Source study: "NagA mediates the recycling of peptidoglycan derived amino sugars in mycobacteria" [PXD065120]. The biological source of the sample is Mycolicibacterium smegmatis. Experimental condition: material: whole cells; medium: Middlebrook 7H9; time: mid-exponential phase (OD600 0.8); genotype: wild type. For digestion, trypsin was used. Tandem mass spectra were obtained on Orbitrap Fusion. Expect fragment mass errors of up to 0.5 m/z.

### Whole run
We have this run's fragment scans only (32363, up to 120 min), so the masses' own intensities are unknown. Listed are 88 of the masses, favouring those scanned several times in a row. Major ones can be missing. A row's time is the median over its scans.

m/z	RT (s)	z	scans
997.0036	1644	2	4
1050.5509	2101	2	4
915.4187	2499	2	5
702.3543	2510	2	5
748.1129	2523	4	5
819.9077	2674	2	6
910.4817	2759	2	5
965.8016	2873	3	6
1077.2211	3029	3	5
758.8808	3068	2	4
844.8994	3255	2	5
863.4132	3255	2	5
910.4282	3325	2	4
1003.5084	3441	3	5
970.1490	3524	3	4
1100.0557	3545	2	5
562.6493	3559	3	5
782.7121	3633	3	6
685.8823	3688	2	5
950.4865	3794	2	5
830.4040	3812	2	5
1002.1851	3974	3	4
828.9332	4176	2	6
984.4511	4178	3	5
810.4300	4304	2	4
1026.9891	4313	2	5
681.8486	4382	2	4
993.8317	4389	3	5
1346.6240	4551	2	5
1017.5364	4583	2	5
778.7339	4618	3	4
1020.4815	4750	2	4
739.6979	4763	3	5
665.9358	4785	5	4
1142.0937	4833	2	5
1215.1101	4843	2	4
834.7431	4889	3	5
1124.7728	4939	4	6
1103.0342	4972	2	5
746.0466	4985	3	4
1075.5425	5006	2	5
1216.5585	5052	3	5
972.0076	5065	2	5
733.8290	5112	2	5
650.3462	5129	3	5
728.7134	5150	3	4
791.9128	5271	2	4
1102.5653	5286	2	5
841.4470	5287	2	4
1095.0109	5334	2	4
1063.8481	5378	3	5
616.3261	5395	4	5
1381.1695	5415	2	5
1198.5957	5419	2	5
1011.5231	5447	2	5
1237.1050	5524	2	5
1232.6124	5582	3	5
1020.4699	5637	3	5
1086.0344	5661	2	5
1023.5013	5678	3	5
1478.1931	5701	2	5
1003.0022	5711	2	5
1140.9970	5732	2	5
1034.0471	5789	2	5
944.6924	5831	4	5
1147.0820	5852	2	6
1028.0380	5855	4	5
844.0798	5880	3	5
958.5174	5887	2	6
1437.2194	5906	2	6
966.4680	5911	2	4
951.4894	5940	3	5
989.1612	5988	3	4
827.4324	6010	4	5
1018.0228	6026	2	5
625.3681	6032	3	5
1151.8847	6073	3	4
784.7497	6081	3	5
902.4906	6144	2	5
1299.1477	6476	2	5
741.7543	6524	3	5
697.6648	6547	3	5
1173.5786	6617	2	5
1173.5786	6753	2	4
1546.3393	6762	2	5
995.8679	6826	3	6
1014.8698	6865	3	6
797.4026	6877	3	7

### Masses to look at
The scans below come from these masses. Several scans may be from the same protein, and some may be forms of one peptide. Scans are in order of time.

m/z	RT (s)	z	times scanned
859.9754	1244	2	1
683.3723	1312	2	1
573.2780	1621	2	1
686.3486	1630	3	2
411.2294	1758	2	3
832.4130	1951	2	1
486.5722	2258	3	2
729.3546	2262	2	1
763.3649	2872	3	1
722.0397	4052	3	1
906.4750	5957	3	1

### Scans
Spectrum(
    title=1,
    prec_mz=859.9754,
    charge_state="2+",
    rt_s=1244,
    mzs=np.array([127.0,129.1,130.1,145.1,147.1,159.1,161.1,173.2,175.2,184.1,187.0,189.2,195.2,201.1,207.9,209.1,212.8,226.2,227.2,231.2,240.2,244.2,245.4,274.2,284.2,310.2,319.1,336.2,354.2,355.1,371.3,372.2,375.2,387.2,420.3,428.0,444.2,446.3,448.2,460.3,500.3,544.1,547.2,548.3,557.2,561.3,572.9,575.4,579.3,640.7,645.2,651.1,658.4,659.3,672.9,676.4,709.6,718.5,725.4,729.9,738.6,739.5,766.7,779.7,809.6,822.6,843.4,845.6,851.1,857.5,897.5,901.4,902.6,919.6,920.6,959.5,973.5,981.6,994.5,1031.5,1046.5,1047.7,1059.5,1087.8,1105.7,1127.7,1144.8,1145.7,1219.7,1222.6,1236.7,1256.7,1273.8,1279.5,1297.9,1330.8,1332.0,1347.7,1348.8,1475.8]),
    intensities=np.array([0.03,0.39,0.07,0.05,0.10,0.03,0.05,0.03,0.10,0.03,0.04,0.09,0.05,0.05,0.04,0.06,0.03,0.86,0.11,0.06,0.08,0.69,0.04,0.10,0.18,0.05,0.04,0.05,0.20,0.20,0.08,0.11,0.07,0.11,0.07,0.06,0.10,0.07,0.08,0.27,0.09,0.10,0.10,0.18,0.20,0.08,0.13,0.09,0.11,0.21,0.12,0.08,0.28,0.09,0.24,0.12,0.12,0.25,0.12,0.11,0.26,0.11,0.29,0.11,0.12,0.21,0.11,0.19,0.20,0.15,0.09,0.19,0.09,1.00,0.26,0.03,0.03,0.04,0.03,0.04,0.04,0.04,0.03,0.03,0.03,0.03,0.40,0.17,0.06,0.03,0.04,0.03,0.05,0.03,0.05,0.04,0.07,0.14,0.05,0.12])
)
Suggested sequence: TSLSGEPKPPPQKQPK [0.99]
From: MaoC-like dehydratase (MSMEI_0364, I7F5F7)
What each peak is: y1+ (147.1); y2+ (244.2); y3+ (372.2); y4+ (500.3); y6+ (725.4); y7+ (822.6); y8+ (919.6); y8++ (460.3); y10+ (1144.8); y10++ (572.9); y11+ (1273.8); y13++ (709.6); y15++ (809.6); b2+ (189.2); b5+ (446.3); b6+ (575.4); b9+ (897.5); b10+ (994.5); b12+ (1219.7); b13+ (1347.7); b14+ (1475.8); b14++ (738.6); y1-H2O+ (129.1); y2-H2O+ (226.2); y3-H2O+ (354.2); y10-NH3+ (1127.7); y11-NH3+ (1256.7); b3-H2O+ (284.2); b4-H2O+ (371.3); b6-H2O+ (557.2); a2+ (161.1); a3+ (274.2); p-H2O++ (851.1); y8+ 13C (920.6); y10+ 13C (1145.7); b13+ 13C (1348.8)

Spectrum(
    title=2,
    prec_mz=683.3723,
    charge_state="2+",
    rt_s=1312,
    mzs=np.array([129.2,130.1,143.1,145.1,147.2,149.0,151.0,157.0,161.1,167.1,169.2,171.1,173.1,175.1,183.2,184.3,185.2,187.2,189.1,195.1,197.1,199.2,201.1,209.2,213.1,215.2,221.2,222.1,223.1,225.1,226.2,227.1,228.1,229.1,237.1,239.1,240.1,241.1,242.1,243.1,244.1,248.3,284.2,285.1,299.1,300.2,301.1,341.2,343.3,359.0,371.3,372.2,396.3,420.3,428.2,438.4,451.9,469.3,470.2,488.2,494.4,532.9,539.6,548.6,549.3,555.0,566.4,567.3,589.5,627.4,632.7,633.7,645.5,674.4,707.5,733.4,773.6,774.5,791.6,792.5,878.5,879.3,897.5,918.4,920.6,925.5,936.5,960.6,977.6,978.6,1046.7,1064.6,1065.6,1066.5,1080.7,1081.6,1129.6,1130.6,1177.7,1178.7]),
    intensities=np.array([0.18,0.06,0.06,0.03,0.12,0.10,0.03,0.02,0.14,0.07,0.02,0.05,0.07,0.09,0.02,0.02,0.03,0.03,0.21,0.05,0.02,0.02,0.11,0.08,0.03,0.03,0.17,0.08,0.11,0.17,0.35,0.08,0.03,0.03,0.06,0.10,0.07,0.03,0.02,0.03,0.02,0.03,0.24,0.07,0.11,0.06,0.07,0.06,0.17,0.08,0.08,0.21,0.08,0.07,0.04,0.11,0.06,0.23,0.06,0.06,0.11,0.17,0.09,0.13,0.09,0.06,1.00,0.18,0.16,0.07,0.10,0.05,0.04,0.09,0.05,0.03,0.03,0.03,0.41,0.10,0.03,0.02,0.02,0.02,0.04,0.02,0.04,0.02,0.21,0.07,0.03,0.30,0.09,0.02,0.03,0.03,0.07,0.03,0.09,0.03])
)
Against scan 1, the neutral mass is about 353.21 Da lighter. Recurring here: scan 1's b2+, b9+ and y1+. Shifted by that mass, divided by the ion's charge: that scan's y6+ to 372.2 (y3+ here), y7+ to 469.3 (y4+ here), y8+ to 566.4 (y5+ here), y10+ to 791.6 (y7+ here), y10++ to 396.3 (y7++ here).
Suggested sequence: TSLSGEPKPPPQK [0.99]
From: MaoC-like dehydratase (MSMEI_0364, I7F5F7)
What each peak is: y1+ (147.2); y3+ (372.2); y4+ (469.3); y5+ (566.4); y7+ (791.6); y7++ (396.3); y8+ (920.6); y9+ (977.6); y10+ (1064.6); y10++ (532.9); y11+ (1177.7); y11++ (589.5); b2+ (189.1); b9+ (897.5); y1-H2O+ (129.2); y5-NH3+ (549.3); y9-NH3+ (960.6); b2-H2O+ (171.1); b3-H2O+ (284.2); b4-H2O+ (371.3); b5-H2O+ (428.2); a2+ (161.1); p-H2O++ (674.4); y4+ 13C (470.2); y5+ 13C (567.3); y7+ 13C (792.5); y9+ 13C (978.6); y10+ 13C (1065.6); y11+ 13C (1178.7)

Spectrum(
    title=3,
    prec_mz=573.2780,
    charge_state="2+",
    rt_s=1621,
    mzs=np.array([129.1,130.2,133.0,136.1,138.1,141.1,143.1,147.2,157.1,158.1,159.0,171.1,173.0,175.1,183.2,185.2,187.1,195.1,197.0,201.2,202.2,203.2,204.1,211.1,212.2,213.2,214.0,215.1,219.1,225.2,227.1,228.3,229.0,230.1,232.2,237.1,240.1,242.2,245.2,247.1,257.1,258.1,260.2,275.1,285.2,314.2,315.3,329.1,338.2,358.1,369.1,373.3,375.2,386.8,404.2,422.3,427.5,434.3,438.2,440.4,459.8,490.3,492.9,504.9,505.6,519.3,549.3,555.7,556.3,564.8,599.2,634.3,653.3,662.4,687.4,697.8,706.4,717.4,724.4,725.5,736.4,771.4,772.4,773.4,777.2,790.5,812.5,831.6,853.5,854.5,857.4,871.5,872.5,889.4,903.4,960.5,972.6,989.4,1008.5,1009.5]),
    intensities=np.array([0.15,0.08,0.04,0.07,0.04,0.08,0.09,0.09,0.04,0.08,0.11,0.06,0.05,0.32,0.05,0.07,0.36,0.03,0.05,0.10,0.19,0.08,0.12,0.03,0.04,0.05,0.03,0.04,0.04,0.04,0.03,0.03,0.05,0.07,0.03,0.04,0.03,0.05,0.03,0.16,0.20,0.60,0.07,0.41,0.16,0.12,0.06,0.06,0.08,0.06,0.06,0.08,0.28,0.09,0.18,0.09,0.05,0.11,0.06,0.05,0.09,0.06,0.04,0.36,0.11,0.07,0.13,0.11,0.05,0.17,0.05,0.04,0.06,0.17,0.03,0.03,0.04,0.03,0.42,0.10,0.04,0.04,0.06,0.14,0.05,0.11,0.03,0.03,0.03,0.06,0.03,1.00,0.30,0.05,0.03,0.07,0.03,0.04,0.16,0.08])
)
Suggested sequence: HHFAYDLSR [0.99]
From: Uricase (MSMEI_1258, I7G578)
What each peak is: y1+ (175.1); y3+ (375.2); y4+ (490.3); y5+ (653.3); y6+ (724.4); y7+ (871.5); y8+ (1008.5); y8++ (504.9); b2+ (275.1); b3+ (422.3); b6+ (771.4); y1-H2O+ (157.1); y1-NH3+ (158.1); y2-NH3+ (245.2); y6-H2O+ (706.4); y7-NH3+ (854.5); b2-H2O+ (257.1); b3-H2O+ (404.2); a2+ (247.1); imm(Y) (136.1); y6+ 13C (725.5); y7+ 13C (872.5); y8+ 13C (1009.5)

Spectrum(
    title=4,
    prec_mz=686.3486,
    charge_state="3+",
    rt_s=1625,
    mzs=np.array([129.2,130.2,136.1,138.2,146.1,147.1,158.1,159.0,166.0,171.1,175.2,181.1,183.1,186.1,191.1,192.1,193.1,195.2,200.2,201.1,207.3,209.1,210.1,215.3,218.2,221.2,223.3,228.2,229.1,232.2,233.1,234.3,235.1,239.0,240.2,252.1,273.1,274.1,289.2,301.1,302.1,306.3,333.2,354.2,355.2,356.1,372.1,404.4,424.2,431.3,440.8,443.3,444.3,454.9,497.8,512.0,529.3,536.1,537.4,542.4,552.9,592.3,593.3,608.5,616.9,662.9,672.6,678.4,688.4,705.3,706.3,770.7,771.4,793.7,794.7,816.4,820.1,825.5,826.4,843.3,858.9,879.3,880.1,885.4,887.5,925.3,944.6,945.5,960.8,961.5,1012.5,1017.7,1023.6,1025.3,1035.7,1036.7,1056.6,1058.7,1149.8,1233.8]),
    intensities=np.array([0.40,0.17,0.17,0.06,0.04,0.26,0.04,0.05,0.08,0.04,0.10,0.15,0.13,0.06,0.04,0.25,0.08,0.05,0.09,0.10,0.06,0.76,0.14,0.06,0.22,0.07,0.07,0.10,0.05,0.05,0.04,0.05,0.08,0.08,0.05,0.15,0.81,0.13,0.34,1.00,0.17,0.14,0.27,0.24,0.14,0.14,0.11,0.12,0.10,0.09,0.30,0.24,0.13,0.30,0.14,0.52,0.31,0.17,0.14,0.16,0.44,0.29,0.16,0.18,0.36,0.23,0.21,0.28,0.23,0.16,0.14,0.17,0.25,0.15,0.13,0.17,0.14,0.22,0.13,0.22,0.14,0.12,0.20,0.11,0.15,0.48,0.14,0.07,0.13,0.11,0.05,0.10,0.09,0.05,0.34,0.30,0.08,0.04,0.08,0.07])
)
Suggested sequence: HYAAVGGDHNPIHTNAIAAK [0.99]
From: MaoC-like dehydratase (MSMEI_0364, I7F5F7)
What each peak is: y1+ (147.1); y2+ (218.2); y3+ (289.2); y7+ (688.4); y8+ (825.5); y10+ (1035.7); y11+ (1149.8); y18++ (879.3); y19++ (960.8); b2+ (301.1); b3+ (372.1); b4+ (443.3); b5+ (542.4); b8+ (771.4); b9++ (454.9); b10++ (512.0); b12++ (616.9); b15+++ (529.3); b16+++ (552.9); b17++ (885.4); y1-H2O+ (129.2); y2-NH3+ (201.1); b3-H2O+ (354.2); a2+ (273.1); imm(Y) (136.1); y8+ 13C (826.4)

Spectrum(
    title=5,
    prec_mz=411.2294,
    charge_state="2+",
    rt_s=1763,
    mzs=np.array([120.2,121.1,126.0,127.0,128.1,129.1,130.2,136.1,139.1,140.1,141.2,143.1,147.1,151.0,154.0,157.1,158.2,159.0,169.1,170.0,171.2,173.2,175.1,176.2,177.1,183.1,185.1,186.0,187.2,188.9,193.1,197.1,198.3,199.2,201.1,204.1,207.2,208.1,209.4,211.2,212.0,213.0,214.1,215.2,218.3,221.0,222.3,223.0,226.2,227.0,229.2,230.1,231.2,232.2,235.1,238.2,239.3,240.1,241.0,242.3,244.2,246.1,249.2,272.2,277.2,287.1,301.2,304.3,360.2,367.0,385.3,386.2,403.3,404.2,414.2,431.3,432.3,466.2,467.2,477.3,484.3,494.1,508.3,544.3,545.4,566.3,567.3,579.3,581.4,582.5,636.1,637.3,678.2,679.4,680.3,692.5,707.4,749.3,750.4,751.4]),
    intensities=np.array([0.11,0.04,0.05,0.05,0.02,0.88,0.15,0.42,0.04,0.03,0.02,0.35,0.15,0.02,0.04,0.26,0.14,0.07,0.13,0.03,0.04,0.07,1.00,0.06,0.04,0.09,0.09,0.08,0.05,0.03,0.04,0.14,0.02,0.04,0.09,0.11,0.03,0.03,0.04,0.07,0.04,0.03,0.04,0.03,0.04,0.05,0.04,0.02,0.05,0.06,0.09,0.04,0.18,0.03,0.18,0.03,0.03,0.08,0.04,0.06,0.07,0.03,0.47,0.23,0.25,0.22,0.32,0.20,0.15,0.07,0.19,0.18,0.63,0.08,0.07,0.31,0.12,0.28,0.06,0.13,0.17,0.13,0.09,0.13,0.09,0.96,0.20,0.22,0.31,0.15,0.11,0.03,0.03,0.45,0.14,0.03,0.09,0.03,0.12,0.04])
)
Suggested sequence: AALYVER [0.99]
From: MaoC-like dehydratase (MSMEI_0364, I7F5F7)
What each peak is: y1+ (175.1); y2+ (304.3); y3+ (403.3); y4+ (566.3); y5+ (679.4); y6+ (750.4); b2+ (143.1); y1-H2O+ (157.1); y2-NH3+ (287.1); b3-H2O+ (238.2); imm(Y) (136.1); y3+ 13C (404.2); y4+ 13C (567.3); y5+ 13C (680.3); y6+ 13C (751.4)

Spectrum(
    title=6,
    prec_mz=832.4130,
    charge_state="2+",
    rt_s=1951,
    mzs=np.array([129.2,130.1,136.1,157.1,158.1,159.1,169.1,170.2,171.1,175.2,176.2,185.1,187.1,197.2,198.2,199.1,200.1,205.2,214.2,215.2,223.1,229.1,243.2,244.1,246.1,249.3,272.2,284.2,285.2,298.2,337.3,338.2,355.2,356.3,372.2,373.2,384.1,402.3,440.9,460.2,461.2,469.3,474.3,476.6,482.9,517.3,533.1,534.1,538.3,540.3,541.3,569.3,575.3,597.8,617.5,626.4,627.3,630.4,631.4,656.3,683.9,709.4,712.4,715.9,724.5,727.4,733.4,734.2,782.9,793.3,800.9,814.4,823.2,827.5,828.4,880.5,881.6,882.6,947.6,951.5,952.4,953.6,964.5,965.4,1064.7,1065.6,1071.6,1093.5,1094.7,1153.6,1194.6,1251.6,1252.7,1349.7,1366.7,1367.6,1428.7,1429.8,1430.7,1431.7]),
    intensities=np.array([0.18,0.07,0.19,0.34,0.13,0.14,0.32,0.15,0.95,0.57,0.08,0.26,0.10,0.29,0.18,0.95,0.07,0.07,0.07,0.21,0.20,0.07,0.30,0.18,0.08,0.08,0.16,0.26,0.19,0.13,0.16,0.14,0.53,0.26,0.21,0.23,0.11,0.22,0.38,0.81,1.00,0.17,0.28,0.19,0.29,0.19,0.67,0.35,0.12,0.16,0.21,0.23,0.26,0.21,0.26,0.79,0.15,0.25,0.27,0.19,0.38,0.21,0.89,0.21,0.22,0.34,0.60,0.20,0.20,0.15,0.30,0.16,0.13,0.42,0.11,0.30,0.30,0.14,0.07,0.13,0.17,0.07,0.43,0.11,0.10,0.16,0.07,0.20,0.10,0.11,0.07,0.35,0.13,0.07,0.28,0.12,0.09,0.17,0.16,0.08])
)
Suggested sequence: VVVDGTEHDHTWIR [0.99]
From: Uricase (MSMEI_1258, I7G578)
What each peak is: y1+ (175.2); y3+ (474.3); y4+ (575.3); y5+ (712.4); y6+ (827.5); y7+ (964.5); y7++ (482.9); y8+ (1093.5); y9+ (1194.6); y9++ (597.8); y10+ (1251.6); y10++ (626.4); y11+ (1366.7); y11++ (683.9); y12++ (733.4); y13++ (782.9); b2+ (199.1); b3+ (298.2); b9+ (952.4); y1-H2O+ (157.1); y7-NH3+ (947.6); y11-NH3+ (1349.7); b10-H2O+ (1071.6); a2+ (171.1); imm(W) (159.1); y6+ 13C (828.4); b9+ 13C (953.6); y7+ 13C (965.4); y8+ 13C (1094.7); y10+ 13C (1252.7); y11+ 13C (1367.6)

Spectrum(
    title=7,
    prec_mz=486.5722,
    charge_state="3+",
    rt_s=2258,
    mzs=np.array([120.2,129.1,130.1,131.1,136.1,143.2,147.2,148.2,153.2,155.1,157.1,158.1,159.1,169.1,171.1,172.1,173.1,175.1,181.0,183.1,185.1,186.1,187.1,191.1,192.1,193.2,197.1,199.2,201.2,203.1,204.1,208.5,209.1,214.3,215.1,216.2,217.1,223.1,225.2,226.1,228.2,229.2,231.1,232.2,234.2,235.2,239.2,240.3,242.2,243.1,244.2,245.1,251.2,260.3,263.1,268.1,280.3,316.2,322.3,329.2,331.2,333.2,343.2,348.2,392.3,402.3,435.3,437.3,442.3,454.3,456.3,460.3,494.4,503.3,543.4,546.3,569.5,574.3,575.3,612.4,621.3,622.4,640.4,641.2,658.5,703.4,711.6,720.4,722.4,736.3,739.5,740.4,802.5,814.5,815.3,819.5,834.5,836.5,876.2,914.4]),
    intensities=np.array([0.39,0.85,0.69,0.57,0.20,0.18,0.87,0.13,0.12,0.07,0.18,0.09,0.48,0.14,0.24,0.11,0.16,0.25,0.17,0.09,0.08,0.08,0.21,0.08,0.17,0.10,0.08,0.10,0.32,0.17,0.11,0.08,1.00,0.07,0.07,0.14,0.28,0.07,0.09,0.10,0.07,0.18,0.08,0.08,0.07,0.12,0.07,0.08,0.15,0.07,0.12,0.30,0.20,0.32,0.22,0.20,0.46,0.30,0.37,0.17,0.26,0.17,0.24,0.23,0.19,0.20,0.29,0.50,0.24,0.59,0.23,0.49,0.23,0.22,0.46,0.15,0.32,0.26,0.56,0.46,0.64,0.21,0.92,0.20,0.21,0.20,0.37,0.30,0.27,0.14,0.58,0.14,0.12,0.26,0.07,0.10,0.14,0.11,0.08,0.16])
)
Suggested sequence: AHLDQGNFDEALK [0.99]
From: Thioredoxin (MSMEI_4791, I7GED5)
What each peak is: y1+ (147.2); y2+ (260.3); y3+ (331.2); y4+ (460.3); y5+ (575.3); y6+ (722.4); y7+ (836.5); b2+ (209.1); b3+ (322.3); b4+ (437.3); b7+ (736.3); y1-H2O+ (129.1); y2-H2O+ (242.2); b8++ or y4-H2O+ (442.3); imm(F) (120.2)

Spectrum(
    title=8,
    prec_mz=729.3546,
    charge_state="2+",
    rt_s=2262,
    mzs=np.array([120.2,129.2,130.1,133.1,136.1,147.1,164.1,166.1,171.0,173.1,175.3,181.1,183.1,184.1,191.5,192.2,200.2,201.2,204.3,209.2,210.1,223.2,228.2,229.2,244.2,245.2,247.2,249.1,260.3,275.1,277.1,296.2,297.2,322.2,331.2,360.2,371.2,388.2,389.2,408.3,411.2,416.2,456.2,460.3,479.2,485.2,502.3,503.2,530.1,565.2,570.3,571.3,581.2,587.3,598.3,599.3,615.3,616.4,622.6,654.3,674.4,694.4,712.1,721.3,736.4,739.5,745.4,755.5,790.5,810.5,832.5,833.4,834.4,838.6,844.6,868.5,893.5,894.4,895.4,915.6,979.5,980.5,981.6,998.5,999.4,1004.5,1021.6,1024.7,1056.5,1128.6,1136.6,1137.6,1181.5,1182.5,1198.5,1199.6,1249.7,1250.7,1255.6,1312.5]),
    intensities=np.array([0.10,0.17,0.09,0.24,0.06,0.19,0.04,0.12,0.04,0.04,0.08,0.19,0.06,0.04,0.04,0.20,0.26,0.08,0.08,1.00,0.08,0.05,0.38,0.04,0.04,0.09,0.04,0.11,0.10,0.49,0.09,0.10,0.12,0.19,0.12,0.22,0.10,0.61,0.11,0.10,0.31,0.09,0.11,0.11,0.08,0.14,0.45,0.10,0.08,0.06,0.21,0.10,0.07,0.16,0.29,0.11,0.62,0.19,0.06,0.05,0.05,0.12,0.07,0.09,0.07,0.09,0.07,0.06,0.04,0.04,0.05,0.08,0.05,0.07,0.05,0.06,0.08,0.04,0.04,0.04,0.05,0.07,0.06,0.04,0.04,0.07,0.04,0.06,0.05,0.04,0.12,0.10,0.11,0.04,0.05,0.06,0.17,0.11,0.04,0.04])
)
The same neutral mass as scan 7, at another charge and at about the same time. Recurring here: that scan's b2+, b3+, b7+, y1+, y2+, y3+ and y4+.
Suggested sequence: AHLDQGNFDEALK [0.99]
From: Thioredoxin (MSMEI_4791, I7GED5)
What each peak is: y1+ (147.1); y2+ (260.3); y3+ (331.2); y4+ (460.3); y8+ (893.5); y9+ (1021.6); y10+ (1136.6); y11+ (1249.7); b2+ (209.2); b3+ (322.2); b5+ (565.2); b7+ (736.4); b9+ (998.5); b11+ (1198.5); y1-H2O+ (129.2); y9-NH3+ (1004.5); y9-H2O++ (502.3); b2-NH3+ (192.2); b9-H2O+ (980.5); b11-NH3+ (1181.5); a2+ (181.1); imm(F) (120.2); y8+ 13C (894.4); y10+ 13C (1137.6); b11-NH3+ 13C (1182.5); y11+ 13C (1250.7)

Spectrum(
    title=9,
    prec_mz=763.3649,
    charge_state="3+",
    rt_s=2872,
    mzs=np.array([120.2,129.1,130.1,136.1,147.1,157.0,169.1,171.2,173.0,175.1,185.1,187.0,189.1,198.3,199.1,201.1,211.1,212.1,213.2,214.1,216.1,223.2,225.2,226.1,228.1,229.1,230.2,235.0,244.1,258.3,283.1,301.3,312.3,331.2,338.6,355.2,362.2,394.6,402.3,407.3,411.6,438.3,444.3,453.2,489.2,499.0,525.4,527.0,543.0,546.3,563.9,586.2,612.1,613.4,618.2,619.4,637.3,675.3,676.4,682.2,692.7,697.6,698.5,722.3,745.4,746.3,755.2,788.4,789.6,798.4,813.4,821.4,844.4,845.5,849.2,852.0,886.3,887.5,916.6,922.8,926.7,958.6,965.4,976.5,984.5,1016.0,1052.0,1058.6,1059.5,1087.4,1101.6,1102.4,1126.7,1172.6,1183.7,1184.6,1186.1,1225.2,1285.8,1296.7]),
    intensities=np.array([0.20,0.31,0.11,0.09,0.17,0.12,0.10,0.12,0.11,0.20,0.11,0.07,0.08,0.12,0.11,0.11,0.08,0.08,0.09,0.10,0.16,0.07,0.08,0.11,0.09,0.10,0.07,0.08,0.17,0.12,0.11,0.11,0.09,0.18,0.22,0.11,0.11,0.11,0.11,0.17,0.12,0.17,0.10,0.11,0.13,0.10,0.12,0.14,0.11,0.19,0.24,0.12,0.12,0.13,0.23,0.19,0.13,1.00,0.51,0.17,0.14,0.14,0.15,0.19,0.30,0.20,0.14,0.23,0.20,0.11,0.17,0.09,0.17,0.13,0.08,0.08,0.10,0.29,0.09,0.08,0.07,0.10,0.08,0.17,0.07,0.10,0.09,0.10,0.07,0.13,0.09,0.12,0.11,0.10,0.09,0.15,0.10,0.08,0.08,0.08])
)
Suggested sequence: GDFSGAHLTGDQSQVLPTDSQK [0.99]
From: Uricase (MSMEI_1258, I7G578)
What each peak is: y1+ (147.1); y3+ (362.2); y6+ (675.3); y7+ (788.4); y8+ (887.5); y10+ (1102.4); y20++ (1058.6); b2+ (173.0); b13++ (637.3); y1-H2O+ (129.1); y6+ 13C (676.4)

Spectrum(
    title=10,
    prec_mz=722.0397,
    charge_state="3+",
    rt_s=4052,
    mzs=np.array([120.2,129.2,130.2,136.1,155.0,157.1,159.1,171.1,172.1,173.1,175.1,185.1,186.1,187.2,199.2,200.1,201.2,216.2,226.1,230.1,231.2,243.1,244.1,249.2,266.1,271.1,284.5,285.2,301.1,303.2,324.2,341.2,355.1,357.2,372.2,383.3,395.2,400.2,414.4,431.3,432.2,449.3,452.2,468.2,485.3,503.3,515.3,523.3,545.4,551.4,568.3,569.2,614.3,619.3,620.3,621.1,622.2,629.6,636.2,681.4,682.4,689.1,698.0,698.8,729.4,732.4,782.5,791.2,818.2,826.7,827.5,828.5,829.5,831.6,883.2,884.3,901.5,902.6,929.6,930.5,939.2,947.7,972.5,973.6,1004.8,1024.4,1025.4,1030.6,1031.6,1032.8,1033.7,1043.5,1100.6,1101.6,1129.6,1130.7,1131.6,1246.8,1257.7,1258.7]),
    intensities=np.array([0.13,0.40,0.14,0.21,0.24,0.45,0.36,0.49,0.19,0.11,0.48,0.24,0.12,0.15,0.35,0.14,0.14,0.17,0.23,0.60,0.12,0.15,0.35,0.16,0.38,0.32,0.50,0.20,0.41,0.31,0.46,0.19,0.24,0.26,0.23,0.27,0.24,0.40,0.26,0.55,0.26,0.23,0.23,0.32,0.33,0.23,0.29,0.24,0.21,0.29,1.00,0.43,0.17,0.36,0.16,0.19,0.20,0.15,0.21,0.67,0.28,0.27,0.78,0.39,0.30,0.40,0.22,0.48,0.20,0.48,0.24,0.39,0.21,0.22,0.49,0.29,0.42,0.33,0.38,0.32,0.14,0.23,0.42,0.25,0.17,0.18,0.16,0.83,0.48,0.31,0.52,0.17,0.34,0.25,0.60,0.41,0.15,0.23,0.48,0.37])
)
Suggested sequence: VGNELAWHQVTTFLHQQR [0.99]
From: MaoC-like dehydratase (MSMEI_0364, I7F5F7)
What each peak is: y1+ (175.1); y2+ (303.2); y3+ (431.3); y3++ (216.2); y4+ (568.3); y5+ (681.4); y5++ (341.2); y6+ (828.5); y7+ (929.6); y8+ (1030.6); y9+ (1129.6); y10+ (1257.7); y10++ (629.6); y11++ (698.0); y12++ (791.2); y13++ (826.7); y14++ (883.2); y15++ (947.7); y16++ (1004.8); b2+ (157.1); b3+ (271.1); b4+ (400.2); a2+ (129.2); a3+ (243.1); a4+ (372.2); y13+++ or y4-NH3+ (551.4); y11-H2O++ or y17+++ (689.1); imm(F) (120.2); imm(W) (159.1); y4+ 13C (569.2); y5+ 13C (682.4); y6+ 13C (829.5); y8+ 13C (1031.6); y9+ 13C (1130.7); y10+ 13C (1258.7)

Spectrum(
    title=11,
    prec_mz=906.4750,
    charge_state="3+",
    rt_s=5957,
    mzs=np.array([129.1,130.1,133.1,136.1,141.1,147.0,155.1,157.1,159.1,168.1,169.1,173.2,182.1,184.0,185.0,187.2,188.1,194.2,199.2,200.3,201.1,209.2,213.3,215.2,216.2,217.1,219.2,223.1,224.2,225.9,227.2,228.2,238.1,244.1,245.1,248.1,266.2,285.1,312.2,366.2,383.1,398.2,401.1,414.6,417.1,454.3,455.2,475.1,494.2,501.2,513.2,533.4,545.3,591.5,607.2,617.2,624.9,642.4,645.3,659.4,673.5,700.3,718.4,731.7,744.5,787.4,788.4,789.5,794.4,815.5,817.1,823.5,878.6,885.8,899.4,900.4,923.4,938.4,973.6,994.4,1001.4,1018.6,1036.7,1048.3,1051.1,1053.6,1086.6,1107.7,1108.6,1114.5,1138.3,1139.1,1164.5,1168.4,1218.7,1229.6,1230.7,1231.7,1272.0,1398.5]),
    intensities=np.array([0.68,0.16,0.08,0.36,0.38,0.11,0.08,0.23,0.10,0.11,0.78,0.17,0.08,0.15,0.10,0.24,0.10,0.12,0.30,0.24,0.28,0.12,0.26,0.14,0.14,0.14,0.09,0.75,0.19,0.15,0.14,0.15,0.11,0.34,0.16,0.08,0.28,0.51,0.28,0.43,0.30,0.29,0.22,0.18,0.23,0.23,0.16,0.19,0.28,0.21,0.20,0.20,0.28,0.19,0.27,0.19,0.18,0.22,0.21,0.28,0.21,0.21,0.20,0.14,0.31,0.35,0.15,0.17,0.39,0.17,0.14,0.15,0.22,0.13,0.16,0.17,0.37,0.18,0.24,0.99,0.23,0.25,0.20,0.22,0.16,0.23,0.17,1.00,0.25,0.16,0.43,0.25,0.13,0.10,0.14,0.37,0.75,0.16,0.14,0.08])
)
Suggested sequence: RTVTVDDLTIDPANVAEYAQVTGLR [0.99]
From: MaoC-like dehydratase (MSMEI_0364, I7F5F7)
What each peak is: y5+ (545.3); y6+ (673.5); y7+ (744.5); y9+ (1036.7); y10+ (1107.7); y23++ (1230.7); b7+ (787.4); b8+ (900.4); b9+ (1001.4); b10+ (1114.5); b11+ (1229.6); y1-H2O+ (157.1); y9-H2O+ (1018.6); a1+ (129.1); imm(Y) (136.1); b7+ 13C (788.4); y10+ 13C (1108.6)

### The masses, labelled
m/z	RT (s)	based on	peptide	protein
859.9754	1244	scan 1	TSLSGEPKPPPQKQPK	MaoC-like dehydratase (I7F5F7)
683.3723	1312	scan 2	TSLSGEPKPPPQK	MaoC-like dehydratase (I7F5F7)
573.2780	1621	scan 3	HHFAYDLSR	Uricase (I7G578)
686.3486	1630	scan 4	HYAAVGGDHNPIHTNAIAAK	MaoC-like dehydratase (I7F5F7)
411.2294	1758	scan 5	AALYVER	MaoC-like dehydratase (I7F5F7)
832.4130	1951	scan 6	VVVDGTEHDHTWIR	Uricase (I7G578)
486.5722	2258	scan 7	AHLDQGNFDEALK	Thioredoxin (I7GED5)
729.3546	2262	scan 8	AHLDQGNFDEALK	Thioredoxin (I7GED5)
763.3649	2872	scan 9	GDFSGAHLTGDQSQVLPTDSQK	Uricase (I7G578)
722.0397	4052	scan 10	VGNELAWHQVTTFLHQQR	MaoC-like dehydratase (I7F5F7)
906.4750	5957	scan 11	RTVTVDDLTIDPANVAEYAQVTGLR	MaoC-like dehydratase (I7F5F7)

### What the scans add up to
- Scans 1, 2, 4, 5, 10 and 11: 6 peptides of MaoC-like dehydratase (MSMEI_0364, I7F5F7). These scans cover residues 35-59, 138-171, 188-207 and 253-259 of its 285 residues.
- Scans 3, 6 and 9: 3 peptides of Uricase (MSMEI_1258, I7G578). These scans cover residues 41-62, 110-123 and 247-255 of its 299 residues.